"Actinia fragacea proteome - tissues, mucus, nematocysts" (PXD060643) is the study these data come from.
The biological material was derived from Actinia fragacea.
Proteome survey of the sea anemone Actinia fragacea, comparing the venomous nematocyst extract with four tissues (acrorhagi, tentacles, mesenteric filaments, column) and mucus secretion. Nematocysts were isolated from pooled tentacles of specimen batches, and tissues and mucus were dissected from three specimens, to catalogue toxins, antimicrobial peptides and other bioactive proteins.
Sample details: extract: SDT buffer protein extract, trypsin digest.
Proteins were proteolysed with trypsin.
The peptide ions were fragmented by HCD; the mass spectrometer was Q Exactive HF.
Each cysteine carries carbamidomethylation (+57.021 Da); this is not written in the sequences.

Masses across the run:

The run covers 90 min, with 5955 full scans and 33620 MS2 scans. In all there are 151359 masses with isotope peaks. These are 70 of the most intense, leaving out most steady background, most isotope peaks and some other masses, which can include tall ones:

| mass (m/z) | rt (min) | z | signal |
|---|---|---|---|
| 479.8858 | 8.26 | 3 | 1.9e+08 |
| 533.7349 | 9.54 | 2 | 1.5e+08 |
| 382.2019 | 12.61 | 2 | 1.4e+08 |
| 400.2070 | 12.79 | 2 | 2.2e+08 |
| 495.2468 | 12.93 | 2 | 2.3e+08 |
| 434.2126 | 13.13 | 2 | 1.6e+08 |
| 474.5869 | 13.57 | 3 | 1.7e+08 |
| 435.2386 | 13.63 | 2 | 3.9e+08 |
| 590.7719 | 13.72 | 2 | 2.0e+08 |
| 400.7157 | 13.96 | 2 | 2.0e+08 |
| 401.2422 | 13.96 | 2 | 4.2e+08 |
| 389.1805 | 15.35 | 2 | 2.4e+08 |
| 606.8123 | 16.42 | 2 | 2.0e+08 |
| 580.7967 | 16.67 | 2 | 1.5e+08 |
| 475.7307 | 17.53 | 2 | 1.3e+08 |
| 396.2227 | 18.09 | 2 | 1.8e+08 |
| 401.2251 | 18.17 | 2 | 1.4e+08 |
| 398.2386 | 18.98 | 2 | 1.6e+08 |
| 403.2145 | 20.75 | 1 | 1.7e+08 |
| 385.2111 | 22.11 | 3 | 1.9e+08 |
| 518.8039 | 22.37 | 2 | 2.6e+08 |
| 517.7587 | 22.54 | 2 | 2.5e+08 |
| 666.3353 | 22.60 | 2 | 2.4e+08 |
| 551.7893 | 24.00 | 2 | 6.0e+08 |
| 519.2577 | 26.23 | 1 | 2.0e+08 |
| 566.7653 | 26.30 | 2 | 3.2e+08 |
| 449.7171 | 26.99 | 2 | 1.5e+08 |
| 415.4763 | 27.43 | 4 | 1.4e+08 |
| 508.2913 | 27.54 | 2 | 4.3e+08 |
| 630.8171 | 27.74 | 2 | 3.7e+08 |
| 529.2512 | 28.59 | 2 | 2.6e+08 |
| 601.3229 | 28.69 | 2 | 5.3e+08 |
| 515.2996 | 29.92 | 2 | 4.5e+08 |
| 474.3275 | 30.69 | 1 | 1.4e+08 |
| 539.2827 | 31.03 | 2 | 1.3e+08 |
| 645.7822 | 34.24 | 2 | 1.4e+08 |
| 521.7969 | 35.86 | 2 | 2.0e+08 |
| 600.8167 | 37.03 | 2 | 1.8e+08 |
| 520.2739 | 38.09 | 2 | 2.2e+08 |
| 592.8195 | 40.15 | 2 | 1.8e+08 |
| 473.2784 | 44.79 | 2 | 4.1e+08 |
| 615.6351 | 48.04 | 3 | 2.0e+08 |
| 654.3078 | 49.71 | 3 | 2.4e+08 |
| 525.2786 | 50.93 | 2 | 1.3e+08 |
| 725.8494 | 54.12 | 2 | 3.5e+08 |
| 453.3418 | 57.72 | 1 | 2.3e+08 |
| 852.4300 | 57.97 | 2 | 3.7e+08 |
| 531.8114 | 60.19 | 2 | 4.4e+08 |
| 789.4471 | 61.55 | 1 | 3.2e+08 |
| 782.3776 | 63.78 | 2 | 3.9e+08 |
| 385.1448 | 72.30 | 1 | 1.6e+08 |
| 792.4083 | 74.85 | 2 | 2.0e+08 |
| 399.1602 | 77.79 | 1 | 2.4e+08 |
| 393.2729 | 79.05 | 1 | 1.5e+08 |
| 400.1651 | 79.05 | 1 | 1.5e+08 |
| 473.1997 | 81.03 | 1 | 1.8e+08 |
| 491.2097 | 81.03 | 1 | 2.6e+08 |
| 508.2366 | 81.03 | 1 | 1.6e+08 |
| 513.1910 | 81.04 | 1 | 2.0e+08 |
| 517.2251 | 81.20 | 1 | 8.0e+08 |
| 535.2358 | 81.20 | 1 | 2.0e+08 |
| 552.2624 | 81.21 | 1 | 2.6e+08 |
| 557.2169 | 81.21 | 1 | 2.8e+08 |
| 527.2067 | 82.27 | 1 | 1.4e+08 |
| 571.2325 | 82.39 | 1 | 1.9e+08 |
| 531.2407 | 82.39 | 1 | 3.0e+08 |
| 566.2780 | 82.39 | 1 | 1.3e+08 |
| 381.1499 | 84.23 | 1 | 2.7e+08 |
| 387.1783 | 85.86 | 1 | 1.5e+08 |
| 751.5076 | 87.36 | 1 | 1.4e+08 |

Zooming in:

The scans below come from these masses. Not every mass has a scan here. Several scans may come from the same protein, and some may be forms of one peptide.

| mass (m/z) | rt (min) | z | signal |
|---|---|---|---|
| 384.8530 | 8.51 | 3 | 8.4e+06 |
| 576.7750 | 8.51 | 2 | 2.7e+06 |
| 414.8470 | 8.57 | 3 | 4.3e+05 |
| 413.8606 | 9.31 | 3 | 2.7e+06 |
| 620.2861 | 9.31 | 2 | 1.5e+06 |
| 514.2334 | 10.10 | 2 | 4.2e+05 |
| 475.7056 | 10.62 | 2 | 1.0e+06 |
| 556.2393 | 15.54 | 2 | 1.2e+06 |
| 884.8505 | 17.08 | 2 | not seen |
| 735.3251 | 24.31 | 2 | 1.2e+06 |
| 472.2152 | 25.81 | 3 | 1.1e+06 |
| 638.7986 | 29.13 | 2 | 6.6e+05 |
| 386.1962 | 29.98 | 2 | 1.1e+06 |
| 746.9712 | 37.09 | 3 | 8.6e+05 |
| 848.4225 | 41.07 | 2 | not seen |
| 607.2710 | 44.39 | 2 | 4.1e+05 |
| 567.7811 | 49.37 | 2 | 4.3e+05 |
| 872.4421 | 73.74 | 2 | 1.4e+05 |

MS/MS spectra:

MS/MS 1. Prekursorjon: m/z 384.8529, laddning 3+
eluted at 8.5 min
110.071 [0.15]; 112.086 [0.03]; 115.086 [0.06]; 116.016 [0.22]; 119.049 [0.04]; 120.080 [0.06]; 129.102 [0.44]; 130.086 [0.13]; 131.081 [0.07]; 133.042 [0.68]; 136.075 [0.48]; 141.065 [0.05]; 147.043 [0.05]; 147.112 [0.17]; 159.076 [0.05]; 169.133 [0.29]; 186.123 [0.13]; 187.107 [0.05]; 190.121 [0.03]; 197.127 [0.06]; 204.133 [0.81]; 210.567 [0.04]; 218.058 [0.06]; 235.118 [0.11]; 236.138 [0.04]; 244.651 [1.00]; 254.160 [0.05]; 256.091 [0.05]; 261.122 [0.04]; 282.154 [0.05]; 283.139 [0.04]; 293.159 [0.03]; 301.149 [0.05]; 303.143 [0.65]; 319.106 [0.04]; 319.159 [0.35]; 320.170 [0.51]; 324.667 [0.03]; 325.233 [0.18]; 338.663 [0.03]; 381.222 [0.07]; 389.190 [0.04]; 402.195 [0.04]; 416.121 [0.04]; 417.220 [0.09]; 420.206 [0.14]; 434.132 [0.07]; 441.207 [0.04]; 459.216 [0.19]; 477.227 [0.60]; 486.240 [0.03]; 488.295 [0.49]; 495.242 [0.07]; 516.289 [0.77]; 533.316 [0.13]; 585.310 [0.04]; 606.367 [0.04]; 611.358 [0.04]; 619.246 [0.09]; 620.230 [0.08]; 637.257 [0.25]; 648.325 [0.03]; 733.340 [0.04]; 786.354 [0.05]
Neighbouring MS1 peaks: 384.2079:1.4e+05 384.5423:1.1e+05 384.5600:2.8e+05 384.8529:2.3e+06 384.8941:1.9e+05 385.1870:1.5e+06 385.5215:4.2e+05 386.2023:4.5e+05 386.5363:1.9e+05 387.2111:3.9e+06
Proposed peptide: YRPVCGTDGK [0.99]
Fragment matches: y1 +K at 147.112, y2 +G at 204.133, y3 +D at 319.159, y4 +T at 420.206, y5 +G at 477.227, y6 +C at 637.257, y9^2 +RPV at 495.242, b2 +YR at 320.170, b3 +P at 417.220, b4 +V at 516.289, b5^2 +C at 338.663, b6 +G at 733.340, y1-18 at 129.102, y1-17 at 130.086, y2-18 at 186.123, y2-17 at 187.107, y3-18 at 301.149, y4-18 at 402.195, y5-18 at 459.216, y6-18 at 619.246, y6-17 at 620.230, y9-18^2 at 486.240, b2-17 at 303.143, a4 at 488.295, internal GT-28 at 131.081, internal GT-18 at 141.065, internal GT at 159.076, internal PV-28 at 169.133, internal PV at 197.127, internal CG at 218.058, internal RP at 254.160, internal CGT at 319.106, internal CGTD at 434.132, immonium R-17 at 112.086, immonium C(cam) at 133.042, immonium Y at 136.075

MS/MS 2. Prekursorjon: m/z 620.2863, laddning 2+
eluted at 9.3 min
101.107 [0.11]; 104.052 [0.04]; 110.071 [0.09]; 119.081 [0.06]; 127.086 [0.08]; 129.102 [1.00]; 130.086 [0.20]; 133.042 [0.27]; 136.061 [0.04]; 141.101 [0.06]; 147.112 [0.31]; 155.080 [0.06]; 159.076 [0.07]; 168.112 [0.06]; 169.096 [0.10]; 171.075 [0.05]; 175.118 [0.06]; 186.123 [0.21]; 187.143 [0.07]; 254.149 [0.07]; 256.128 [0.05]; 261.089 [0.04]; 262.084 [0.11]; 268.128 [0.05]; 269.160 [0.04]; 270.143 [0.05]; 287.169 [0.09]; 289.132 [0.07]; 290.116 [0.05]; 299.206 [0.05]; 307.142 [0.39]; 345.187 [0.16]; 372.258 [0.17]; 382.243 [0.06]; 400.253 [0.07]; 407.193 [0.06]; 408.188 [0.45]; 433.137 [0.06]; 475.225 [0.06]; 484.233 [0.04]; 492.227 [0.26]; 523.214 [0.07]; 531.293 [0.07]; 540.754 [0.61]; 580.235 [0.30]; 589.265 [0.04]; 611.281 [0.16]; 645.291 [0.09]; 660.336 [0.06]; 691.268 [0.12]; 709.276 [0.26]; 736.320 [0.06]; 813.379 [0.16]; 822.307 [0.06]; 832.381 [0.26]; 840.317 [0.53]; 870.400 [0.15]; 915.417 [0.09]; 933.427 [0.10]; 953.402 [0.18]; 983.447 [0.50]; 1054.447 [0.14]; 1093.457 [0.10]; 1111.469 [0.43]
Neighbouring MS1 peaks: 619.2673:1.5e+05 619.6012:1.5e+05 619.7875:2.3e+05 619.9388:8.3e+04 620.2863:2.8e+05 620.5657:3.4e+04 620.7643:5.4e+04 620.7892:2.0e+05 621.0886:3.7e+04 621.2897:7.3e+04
Proposed peptide: KGTIMEGDTCK [0.99]
Fragment matches: y1 +K at 147.112, y2 +C at 307.142, y3 +T at 408.188, y4 +D at 523.214, y5 +G at 580.235, y6 +E at 709.276, y7 +M at 840.317, y8 +I at 953.402, y9 +T at 1054.447, y10 +G at 1111.469, b2 +KG at 186.123, b3 +T at 287.169, b4 +I at 400.253, b5 +M at 531.293, b6 +E at 660.336, b8 +GD at 832.381, b9 +T at 933.427, b10 +C at 1093.457, y1-18 at 129.102, y1-17 at 130.086, y2-18 at 289.132, y2-17 at 290.116, y6-18 at 691.268, y7-18 at 822.307, b2-18 at 168.112, b2-17 at 169.096, b3-18 at 269.160, b3-17 at 270.143, b4-18 at 382.243, b9-18 at 915.417, a1 at 101.107, a4 at 372.258, parent-18^2 at 611.281, internal GT at 159.076, internal ME at 261.089, internal TC at 262.084, internal MEGD at 433.137, immonium M at 104.052, immonium C(cam) at 133.042

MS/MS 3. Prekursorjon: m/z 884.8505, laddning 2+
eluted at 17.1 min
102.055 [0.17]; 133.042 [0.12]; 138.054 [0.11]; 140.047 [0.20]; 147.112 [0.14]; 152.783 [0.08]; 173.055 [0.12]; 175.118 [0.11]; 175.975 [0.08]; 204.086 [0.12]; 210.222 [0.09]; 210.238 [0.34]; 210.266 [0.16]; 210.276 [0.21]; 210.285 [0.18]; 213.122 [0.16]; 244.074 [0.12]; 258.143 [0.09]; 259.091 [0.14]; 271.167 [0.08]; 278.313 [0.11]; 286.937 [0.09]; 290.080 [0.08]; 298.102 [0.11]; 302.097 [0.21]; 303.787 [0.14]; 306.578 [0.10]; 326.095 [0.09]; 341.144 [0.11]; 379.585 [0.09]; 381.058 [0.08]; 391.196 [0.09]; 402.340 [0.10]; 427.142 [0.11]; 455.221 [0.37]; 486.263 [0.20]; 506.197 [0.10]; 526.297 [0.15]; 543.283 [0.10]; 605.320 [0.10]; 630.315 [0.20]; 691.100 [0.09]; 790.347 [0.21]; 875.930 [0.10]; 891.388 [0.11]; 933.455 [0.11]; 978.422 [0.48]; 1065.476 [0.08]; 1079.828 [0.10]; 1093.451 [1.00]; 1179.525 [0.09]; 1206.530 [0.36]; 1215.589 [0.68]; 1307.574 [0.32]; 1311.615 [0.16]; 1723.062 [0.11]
Proposed peptide: GDECTIDSTCSGPNQK [0.90]
Fragment matches: y1 +K at 147.112, y4 +PNQ at 486.263, y5 +G at 543.283, y6 +S at 630.315, y7 +C at 790.347, y8 +T at 891.388, y9 +S at 978.422, y10 +D at 1093.451, y11 +I at 1206.530, y12 +T at 1307.574, b2 +GD at 173.055, b3 +E at 302.097, y2-17 at 258.143, immonium E at 102.055, immonium C(cam) at 133.042

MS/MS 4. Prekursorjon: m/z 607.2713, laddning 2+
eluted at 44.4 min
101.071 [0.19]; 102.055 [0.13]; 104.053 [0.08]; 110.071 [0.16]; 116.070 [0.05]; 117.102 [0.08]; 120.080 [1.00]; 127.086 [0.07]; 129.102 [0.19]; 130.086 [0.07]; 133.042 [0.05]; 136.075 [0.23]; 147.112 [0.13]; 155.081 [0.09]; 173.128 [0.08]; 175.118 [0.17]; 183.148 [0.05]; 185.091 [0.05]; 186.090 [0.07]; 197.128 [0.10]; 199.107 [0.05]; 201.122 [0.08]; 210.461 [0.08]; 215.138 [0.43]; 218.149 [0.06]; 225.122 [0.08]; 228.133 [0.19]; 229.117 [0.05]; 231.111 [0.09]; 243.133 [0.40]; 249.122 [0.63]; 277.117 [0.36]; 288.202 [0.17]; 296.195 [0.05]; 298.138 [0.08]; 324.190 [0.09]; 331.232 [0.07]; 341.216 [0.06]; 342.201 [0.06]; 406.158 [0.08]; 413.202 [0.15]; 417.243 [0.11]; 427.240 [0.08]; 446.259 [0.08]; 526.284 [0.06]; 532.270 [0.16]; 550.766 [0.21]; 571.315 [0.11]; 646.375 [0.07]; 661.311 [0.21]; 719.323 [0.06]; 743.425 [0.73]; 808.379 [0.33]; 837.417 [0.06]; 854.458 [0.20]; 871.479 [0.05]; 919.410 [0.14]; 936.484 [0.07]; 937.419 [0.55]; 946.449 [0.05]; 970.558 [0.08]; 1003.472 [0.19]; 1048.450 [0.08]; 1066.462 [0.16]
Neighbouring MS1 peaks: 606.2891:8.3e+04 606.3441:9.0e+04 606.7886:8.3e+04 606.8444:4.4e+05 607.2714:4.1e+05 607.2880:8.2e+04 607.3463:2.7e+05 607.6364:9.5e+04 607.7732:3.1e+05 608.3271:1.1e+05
Proposed peptide: FEEFEDELR [0.99]
Fragment matches: y1 +R at 175.118, y2 +L at 288.202, y3 +E at 417.243, y4 +D at 532.270, y5 +E at 661.311, y6 +F at 808.379, y7 +E at 937.419, y8 +E at 1066.462, b2 +FE at 277.117, b3 +E at 406.158, y7-18 at 919.410, y8-18 at 1048.450, a2 at 249.122, internal EL-28 at 215.138, internal EL-18 at 225.122, internal EL at 243.133, immonium E at 102.055, immonium F at 120.080

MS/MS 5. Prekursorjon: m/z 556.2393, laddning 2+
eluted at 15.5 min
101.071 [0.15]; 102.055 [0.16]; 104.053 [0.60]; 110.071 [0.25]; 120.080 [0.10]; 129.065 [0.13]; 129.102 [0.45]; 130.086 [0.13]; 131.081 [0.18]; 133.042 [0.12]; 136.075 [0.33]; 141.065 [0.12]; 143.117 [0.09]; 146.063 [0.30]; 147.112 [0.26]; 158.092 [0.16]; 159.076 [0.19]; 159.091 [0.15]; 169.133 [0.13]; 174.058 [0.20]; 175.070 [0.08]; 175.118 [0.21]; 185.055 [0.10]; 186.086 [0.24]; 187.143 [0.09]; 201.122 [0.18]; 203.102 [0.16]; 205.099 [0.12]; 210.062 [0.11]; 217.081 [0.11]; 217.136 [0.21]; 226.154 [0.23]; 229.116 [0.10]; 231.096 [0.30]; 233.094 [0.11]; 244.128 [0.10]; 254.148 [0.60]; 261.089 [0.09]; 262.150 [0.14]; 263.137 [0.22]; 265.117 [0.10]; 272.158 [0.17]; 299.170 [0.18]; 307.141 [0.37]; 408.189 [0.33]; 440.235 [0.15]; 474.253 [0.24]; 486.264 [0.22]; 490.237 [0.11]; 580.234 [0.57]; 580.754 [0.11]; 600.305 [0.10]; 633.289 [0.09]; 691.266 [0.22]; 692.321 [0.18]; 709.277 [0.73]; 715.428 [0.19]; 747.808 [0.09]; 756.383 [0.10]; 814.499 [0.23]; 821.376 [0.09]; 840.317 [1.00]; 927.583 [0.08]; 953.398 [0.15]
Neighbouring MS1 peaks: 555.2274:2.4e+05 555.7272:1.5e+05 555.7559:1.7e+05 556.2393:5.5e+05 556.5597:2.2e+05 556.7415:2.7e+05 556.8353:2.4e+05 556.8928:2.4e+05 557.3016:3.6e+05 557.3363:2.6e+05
Compared with scan 2, the neutral mass is about 128.09 Da lighter. Shared peaks include scan 2's y1, y2, y3, y5, y6, y7 and y8. Shifted by that mass: scan 2's b3 to 159.076 (b2 here), b4 to 272.158 (b3 here).
Proposed peptide: GTIMEGDTCK [0.99]
Fragment matches: y1 +K at 147.112, y2 +C at 307.141, y3 +T at 408.189, y5 +GD at 580.234, y6 +E at 709.277, y7 +M at 840.317, y8 +I at 953.398, b2 +GT at 159.076, b3 +I at 272.158, y1-18 at 129.102, y1-17 at 130.086, y6-18 at 691.266, b2-18 at 141.065, b3-18 at 254.148, a2 at 131.081, internal DT at 217.081, internal ME-28 at 233.094, internal ME at 261.089, immonium E at 102.055, immonium M at 104.053, immonium C(cam) at 133.042

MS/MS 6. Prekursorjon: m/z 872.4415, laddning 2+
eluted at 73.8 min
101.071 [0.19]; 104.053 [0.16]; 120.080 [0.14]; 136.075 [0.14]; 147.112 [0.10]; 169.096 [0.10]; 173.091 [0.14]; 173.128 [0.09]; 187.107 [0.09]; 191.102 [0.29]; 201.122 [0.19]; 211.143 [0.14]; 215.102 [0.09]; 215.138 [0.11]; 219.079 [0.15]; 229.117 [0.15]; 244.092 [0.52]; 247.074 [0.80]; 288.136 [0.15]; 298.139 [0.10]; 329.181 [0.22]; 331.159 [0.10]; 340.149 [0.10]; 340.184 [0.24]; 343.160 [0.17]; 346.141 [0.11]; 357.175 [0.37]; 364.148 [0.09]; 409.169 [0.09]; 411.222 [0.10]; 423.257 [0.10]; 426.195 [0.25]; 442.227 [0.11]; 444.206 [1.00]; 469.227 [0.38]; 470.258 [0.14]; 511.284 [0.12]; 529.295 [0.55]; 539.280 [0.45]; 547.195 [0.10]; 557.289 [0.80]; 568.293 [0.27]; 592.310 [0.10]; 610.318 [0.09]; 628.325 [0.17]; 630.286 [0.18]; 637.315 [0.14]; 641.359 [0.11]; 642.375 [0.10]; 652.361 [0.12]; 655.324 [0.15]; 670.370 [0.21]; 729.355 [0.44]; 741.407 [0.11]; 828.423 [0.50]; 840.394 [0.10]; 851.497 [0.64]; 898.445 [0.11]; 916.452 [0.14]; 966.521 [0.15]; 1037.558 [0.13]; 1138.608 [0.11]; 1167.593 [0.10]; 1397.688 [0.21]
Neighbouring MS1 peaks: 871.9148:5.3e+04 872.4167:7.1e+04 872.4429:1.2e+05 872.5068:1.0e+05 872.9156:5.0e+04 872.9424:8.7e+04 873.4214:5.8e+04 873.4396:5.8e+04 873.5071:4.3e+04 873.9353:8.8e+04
Proposed peptide: VGMVDQVVPLEEVSATA [0.90]
Fragment matches: y2 +TA at 191.102, y9 at 916.452, b3 +VGM at 288.136, b6 +VDQ at 630.286, b7 +V at 729.355, b8 +V at 828.423, b11 +PLE at 1167.593, y2-18 at 173.091, y4-18 at 331.159, y9-18 at 898.445, immonium Q at 101.071, immonium M at 104.053

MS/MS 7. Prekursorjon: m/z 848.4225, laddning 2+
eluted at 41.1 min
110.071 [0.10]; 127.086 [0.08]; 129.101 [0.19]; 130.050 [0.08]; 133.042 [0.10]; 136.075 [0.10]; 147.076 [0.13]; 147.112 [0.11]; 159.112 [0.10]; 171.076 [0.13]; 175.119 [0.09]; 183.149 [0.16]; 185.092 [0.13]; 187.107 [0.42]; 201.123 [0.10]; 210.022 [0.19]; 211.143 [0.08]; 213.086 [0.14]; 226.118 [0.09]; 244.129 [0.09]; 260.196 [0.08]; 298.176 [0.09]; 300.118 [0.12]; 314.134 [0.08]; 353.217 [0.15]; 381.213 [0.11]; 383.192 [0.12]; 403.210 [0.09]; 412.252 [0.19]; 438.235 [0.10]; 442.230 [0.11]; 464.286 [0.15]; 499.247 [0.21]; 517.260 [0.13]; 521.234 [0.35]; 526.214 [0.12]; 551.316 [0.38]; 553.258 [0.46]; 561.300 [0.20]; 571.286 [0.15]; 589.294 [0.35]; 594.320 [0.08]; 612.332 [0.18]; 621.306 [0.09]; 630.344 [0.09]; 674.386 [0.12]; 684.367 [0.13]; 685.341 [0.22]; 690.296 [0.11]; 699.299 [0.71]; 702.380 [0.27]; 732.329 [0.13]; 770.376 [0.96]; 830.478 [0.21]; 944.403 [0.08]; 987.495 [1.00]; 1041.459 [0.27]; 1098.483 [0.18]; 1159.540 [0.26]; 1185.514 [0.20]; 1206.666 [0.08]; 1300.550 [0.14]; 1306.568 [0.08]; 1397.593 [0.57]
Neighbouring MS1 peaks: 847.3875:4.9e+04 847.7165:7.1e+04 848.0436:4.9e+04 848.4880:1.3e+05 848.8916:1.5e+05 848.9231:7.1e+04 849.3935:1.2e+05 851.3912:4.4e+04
Proposed peptide: GVP[Oxidation]GPIGDP[Oxidation]GPVGFQGGR [0.35]; alternatively something else [0.65]
Fragment matches: y1 +R at 175.119, y6 at 621.306, y10 at 987.495, y12 +GD at 1159.540, y14^2 +PI at 685.341, y16^2 +P[Oxidation]G at 770.376, b7 at 594.320, a2 at 129.101, internal P[Oxidation]GPI at 381.213, internal PIGD at 383.192, internal P[Oxidation]GPIG at 438.235, internal P[Oxidation]GPIGD at 553.258, internal P[Oxidation]GPVGF at 571.286

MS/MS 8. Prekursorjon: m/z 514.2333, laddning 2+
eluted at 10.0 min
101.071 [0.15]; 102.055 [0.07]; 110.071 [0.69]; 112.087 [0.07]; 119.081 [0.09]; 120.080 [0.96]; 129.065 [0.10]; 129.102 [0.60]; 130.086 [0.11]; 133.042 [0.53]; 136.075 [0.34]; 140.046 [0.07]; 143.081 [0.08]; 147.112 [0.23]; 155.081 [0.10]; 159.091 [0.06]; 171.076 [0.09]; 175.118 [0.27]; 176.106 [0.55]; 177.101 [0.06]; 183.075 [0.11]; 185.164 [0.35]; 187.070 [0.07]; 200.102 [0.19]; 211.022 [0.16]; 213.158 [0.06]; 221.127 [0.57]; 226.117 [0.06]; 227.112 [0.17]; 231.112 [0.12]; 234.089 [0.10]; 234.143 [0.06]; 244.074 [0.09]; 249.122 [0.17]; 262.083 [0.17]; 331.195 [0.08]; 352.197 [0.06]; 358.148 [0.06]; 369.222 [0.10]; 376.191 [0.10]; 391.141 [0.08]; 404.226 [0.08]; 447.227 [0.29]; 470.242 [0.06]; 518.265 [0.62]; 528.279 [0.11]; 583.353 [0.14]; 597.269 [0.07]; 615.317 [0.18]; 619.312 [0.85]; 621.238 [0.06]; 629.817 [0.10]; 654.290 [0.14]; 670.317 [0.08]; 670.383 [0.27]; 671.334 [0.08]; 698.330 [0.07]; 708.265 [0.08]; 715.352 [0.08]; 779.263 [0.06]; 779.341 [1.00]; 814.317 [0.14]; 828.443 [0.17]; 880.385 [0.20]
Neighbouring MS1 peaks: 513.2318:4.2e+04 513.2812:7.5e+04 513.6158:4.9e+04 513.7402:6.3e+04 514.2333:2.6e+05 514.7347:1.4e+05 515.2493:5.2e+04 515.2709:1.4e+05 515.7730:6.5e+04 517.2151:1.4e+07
Proposed peptide: FTCTAANSR [0.99]
Fragment matches: y1 +R at 175.118, y3 +NS at 376.191, y4 +A at 447.227, y5 +A at 518.265, y6 +T at 619.312, y7 +C at 779.341, y8 +T at 880.385, b2 +FT at 249.122, b2-18 at 231.112, b3-18 at 391.141, a2 at 221.127, internal AA at 143.081, internal TC-28 at 234.089, internal TC-18 at 244.074, internal TC at 262.083, immonium R-17 at 112.087, immonium F at 120.080, immonium C(cam) at 133.042

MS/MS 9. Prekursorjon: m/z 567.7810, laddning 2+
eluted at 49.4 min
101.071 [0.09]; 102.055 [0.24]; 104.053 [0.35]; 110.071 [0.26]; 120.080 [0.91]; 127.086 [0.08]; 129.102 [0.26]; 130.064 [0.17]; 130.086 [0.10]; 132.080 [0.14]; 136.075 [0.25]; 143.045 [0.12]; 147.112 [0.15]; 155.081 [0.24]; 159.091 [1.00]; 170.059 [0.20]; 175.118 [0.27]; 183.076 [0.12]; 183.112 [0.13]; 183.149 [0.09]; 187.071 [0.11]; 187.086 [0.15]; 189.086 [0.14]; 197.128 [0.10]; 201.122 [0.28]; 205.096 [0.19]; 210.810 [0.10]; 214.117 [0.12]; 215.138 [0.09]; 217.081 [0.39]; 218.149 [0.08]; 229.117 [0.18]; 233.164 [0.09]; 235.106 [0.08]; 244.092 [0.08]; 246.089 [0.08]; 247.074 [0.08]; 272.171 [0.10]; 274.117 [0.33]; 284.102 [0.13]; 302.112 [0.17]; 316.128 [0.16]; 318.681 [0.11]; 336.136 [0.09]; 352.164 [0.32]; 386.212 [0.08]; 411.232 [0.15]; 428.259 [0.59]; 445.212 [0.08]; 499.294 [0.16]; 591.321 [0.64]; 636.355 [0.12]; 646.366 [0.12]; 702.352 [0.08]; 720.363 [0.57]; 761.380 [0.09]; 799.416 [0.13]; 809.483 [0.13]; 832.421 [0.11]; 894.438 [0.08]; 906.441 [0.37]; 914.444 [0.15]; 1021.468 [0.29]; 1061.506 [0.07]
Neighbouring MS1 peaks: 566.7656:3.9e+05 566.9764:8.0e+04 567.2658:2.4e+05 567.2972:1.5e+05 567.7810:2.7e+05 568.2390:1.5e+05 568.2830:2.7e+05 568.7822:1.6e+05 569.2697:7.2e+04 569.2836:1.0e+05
Proposed peptide: unknown

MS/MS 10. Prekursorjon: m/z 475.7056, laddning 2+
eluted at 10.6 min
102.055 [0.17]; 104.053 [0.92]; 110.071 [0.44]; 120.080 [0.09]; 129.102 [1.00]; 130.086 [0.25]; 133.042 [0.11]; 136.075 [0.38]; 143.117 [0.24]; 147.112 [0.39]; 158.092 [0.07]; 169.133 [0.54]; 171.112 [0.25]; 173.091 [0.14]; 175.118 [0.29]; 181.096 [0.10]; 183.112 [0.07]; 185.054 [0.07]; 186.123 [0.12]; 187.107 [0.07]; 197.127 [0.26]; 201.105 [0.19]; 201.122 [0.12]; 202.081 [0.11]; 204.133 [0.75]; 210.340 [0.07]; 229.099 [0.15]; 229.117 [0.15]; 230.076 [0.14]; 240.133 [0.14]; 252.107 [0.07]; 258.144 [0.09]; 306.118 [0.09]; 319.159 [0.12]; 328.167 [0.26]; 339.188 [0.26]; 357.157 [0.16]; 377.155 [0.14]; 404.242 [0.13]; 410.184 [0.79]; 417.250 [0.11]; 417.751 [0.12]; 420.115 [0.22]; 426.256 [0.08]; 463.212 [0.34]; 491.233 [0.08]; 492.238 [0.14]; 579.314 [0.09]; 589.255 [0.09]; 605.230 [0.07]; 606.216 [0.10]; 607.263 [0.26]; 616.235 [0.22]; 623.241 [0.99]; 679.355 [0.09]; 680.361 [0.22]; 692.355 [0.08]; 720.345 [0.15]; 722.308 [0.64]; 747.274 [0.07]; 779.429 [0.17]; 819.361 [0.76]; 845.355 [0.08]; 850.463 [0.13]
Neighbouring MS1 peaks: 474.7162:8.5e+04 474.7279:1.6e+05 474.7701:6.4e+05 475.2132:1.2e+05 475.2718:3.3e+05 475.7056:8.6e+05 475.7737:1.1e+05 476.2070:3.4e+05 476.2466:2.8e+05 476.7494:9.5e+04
Proposed peptide: MPVCGSDGK [0.99]
Fragment matches: y1 +K at 147.112, y2 +G at 204.133, y3 +D at 319.159, y5 +GS at 463.212, y6 +C at 623.241, y7 +V at 722.308, y8 +P at 819.361, y8^2 at 410.184, b2 +MP at 229.099, b3 +V at 328.167, b7 at 747.274, y1-18 at 129.102, y1-17 at 130.086, y2-18 at 186.123, y2-17 at 187.107, y6-18 at 605.230, y6-17 at 606.216, a2 at 201.105, internal PV-28 at 169.133, internal PV at 197.127, internal PVC at 357.157, internal CGSD at 420.115, internal PVCGSD at 616.235, immonium M at 104.053, immonium C(cam) at 133.042

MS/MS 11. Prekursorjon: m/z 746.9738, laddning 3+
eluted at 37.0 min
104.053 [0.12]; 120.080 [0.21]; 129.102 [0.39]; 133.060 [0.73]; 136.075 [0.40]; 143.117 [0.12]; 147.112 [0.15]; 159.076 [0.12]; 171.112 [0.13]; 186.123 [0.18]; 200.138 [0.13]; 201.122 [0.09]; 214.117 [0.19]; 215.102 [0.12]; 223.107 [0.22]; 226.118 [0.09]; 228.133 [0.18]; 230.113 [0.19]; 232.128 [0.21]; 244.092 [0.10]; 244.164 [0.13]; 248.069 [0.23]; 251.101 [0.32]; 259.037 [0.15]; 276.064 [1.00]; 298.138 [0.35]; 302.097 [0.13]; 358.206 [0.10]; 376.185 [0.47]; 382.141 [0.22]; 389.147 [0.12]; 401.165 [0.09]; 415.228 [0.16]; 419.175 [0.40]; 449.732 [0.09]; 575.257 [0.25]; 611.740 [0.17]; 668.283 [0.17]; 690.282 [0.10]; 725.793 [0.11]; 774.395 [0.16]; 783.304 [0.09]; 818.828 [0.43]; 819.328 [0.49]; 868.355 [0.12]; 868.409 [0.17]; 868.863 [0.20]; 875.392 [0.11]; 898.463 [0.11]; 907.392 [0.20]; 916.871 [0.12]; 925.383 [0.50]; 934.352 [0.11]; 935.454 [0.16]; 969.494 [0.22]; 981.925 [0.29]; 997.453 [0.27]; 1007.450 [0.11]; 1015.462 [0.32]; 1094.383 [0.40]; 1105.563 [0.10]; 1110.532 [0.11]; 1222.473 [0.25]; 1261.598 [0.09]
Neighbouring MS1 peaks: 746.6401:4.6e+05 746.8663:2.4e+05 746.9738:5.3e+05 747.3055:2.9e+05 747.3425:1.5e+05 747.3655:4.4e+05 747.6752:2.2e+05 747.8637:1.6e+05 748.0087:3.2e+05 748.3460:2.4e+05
Proposed peptide: DCINVADN[Deamidated]IKCDEDCGPNK picked at isotope +1 [0.90]
Fragment matches: y1 +K at 147.112, y3 +PN at 358.206, y4 +G at 415.228, y5 +C at 575.257, y6 +D at 690.282, y7 +E at 819.328, y8 +D at 934.352, y9 +C at 1094.383, y10 +K at 1222.473, y10^2 at 611.740, y11^2 +I at 668.283, y12^2 +N[Deamidated] at 725.793, y13^2 +D at 783.304, y14^2 +A at 818.828, y15^2 +V at 868.355, y16^2 +N at 925.383, y17^2 +I at 981.925, b2 +DC at 276.064, b3 +I at 389.147, y1-18 at 129.102, y7-18^2 at 401.165, y16-17^2 at 916.871, a2 at 248.069, internal ADN[Deamidated] at 302.097, y15^2 isotope at 868.863

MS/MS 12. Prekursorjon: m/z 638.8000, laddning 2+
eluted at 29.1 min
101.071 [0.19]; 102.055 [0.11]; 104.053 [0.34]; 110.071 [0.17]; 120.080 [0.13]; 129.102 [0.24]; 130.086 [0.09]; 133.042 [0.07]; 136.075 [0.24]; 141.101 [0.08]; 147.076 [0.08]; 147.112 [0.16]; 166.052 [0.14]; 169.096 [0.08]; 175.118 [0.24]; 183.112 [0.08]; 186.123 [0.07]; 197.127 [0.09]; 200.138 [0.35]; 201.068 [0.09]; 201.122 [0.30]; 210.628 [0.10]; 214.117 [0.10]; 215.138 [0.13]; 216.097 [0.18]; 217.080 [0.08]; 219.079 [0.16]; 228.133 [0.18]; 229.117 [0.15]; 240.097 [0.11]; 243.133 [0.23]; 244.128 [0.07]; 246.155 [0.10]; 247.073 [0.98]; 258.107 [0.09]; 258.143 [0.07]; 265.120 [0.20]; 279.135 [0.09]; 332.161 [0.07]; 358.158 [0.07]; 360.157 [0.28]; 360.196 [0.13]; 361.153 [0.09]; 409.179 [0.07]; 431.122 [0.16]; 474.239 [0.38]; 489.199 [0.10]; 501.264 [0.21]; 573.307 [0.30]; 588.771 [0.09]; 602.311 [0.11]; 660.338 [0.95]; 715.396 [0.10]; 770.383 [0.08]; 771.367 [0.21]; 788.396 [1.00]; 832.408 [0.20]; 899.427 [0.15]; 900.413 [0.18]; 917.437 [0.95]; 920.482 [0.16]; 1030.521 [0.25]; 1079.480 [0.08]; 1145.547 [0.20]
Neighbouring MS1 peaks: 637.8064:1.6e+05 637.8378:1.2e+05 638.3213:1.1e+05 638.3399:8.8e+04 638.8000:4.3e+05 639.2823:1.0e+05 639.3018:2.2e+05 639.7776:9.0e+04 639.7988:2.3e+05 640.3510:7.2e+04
Proposed peptide: MDIEQSVNNAR [0.99]
Fragment matches: y1 +R at 175.118, y2 +A at 246.155, y3 +N at 360.196, y4 +N at 474.239, y5 +V at 573.307, y6 +S at 660.338, y7 +Q at 788.396, y8 +E at 917.437, y9 +I at 1030.521, y10 +D at 1145.547, b2 +MD at 247.073, b3 +I at 360.157, b4 +E at 489.199, y7-18 at 770.383, y7-17 at 771.367, y8-18 at 899.427, y8-17 at 900.413, a2 at 219.079, a3 at 332.161, internal VN-28 at 186.123, internal DI-28 at 201.122, internal VN at 214.117, internal IE-28 at 215.138, internal QS at 216.097, internal DI at 229.117, internal EQ-18 at 240.097, internal IE at 243.133, internal EQ at 258.107, internal DIE at 358.158, immonium Q at 101.071, immonium E at 102.055, immonium M at 104.053

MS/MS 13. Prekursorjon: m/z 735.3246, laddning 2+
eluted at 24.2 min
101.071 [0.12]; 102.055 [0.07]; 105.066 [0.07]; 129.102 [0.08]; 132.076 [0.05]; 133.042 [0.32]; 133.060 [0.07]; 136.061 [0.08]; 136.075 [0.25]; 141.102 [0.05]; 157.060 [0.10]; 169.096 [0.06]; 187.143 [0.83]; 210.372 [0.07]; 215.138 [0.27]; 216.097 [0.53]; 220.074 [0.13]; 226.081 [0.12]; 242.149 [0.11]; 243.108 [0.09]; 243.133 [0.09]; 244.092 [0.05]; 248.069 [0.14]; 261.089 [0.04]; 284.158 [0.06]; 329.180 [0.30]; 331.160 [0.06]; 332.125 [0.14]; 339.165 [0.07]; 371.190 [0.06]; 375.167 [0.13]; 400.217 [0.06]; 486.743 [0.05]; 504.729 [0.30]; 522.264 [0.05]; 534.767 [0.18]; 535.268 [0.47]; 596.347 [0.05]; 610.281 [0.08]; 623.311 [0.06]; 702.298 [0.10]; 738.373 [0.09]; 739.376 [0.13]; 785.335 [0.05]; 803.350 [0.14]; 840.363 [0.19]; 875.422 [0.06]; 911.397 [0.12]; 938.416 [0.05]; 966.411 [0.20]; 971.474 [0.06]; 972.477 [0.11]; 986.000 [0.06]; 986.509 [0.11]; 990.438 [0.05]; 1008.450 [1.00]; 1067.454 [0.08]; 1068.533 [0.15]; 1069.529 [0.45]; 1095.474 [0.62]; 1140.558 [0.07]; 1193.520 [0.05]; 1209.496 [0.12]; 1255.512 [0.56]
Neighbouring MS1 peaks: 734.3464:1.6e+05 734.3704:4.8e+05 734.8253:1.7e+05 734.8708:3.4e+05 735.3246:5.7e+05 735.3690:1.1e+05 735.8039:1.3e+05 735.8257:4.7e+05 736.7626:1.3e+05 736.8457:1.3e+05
Proposed peptide: TICSPAGCRPTYS [0.99]
Fragment matches: y5 at 623.311, y7 +GC at 840.363, y8 +A at 911.397, y9 +P at 1008.450, y9^2 at 504.729, y10 +S at 1095.474, y11 +C at 1255.512, b2 +TI at 215.138, b3 +C at 375.167, y9-18 at 990.438, a2 at 187.143, internal PA-28 at 141.102, internal PA at 169.096, internal CS-28 at 220.074, internal CS at 248.069, immonium C(cam) at 133.042, immonium Y at 136.075

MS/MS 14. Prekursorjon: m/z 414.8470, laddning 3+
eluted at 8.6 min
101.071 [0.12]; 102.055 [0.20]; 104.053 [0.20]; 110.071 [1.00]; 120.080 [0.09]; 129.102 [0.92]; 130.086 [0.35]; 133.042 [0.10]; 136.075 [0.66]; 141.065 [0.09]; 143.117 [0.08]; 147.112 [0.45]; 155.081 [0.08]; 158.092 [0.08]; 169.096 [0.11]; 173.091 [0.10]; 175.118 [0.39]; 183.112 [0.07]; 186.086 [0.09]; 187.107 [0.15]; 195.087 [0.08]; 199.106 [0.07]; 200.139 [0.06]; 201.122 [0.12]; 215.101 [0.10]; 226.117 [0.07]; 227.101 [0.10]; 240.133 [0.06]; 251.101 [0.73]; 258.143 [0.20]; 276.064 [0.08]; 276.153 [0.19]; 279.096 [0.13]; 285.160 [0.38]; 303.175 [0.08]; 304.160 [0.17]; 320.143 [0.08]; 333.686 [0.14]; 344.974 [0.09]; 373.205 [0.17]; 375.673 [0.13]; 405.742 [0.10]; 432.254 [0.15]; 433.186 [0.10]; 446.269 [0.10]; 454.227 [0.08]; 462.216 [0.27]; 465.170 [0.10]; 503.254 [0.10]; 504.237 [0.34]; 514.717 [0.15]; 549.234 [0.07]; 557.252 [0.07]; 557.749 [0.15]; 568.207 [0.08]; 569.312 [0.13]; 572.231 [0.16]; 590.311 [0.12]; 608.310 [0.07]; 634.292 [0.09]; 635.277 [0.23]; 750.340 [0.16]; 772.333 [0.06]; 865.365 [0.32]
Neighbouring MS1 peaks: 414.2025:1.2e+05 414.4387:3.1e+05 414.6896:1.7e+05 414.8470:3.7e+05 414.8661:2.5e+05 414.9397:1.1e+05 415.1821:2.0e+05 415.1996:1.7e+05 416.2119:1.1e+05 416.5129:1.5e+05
Proposed peptide: VDYDCKGEEK [0.99]
Fragment matches: y1 +K at 147.112, y2 +E at 276.153, y4 +GE at 462.216, y5 +K at 590.311, y6 +C at 750.340, y6^2 at 375.673, y7 +D at 865.365, y7^2 at 433.186, y8^2 +Y at 514.717, y9^2 +D at 572.231, b2 +VD at 215.101, y1-18 at 129.102, y1-17 at 130.086, y2-18 at 258.143, a2 at 187.107, immonium E at 102.055, immonium C(cam) at 133.042, immonium Y at 136.075

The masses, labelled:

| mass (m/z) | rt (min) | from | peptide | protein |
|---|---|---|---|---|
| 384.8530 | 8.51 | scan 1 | YRPVCGTDGK | Neurogenic locus notch homolog protein 1-like isoform X1 (A0A6P8IW82) |
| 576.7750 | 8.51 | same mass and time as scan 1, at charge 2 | YRPVCGTDGK | Neurogenic locus notch homolog protein 1-like isoform X1 (A0A6P8IW82) |
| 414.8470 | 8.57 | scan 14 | VDYDCKGEEK | Neurogenic locus notch homolog protein 1-like isoform X1 (A0A6P8IW82) |
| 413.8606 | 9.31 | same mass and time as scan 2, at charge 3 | KGTIMEGDTCK | Neurogenic locus notch homolog protein 1-like isoform X1 (A0A6P8IW82) |
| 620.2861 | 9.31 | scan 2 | KGTIMEGDTCK | Neurogenic locus notch homolog protein 1-like isoform X1 (A0A6P8IW82) |
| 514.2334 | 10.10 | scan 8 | FTCTAANSR | Uncharacterized protein LOC116291831 (A0A6P8HGE9) |
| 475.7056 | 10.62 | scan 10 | MPVCGSDGK | Neurogenic locus notch homolog protein 1-like isoform X1 (A0A6P8IW82) |
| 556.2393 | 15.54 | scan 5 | GTIMEGDTCK | Neurogenic locus notch homolog protein 1-like isoform X1 (A0A6P8IW82) |
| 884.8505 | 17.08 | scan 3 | GDECTIDSTCSGPNQK | Neurogenic locus notch homolog protein 1-like isoform X1 (A0A6P8IW82) |
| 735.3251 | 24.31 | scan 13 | TICSPAGCRPTYS | Uncharacterized protein LOC116297518 (A0A6P8I943) |
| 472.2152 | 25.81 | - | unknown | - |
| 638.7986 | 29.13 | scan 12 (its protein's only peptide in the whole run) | MDIEQSVNNAR | ADP-ribosylation factor-binding protein GGA2-like (A0A6P8ICM4) (rests on one peptide) |
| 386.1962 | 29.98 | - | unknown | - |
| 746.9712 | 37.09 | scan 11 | DCINVADN[Deamidated]IKCDEDCGPNK picked at isotope +1 | Neurogenic locus notch homolog protein 1-like isoform X1 (A0A6P8IW82) |
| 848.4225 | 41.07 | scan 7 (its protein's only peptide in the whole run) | GVP[Oxidation]GPIGDP[Oxidation]GPVGFQGGR (only a guess) | Collagen alpha-1(I) chain-like (A0A6P8I2P7), if the peptide is right (rests on one peptide) |
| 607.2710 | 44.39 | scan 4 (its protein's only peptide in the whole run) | FEEFEDELR | Vesicle transport through interaction with t-SNAREs homolog 1B-like (A0A6P8IM80) (rests on one peptide) |
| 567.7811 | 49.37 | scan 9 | unknown | - |
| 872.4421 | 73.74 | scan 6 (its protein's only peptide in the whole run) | VGMVDQVVPLEEVSATA | Enoyl-CoA delta isomerase 1, mitochondrial (A0A6P8HUE9) (rests on one peptide) |

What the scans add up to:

- Scans 1, 2, 3, 5, 10, 11 and 14: 7 peptides of Neurogenic locus notch homolog protein 1-like isoform X1 (LOC116305499, A0A6P8IW82, Actinia tenebrosa). These scans cover residues 735-744, 1032-1047, 1513-1523, 1569-1577, 1809-1827 and 1896-1905 of its 2347 residues.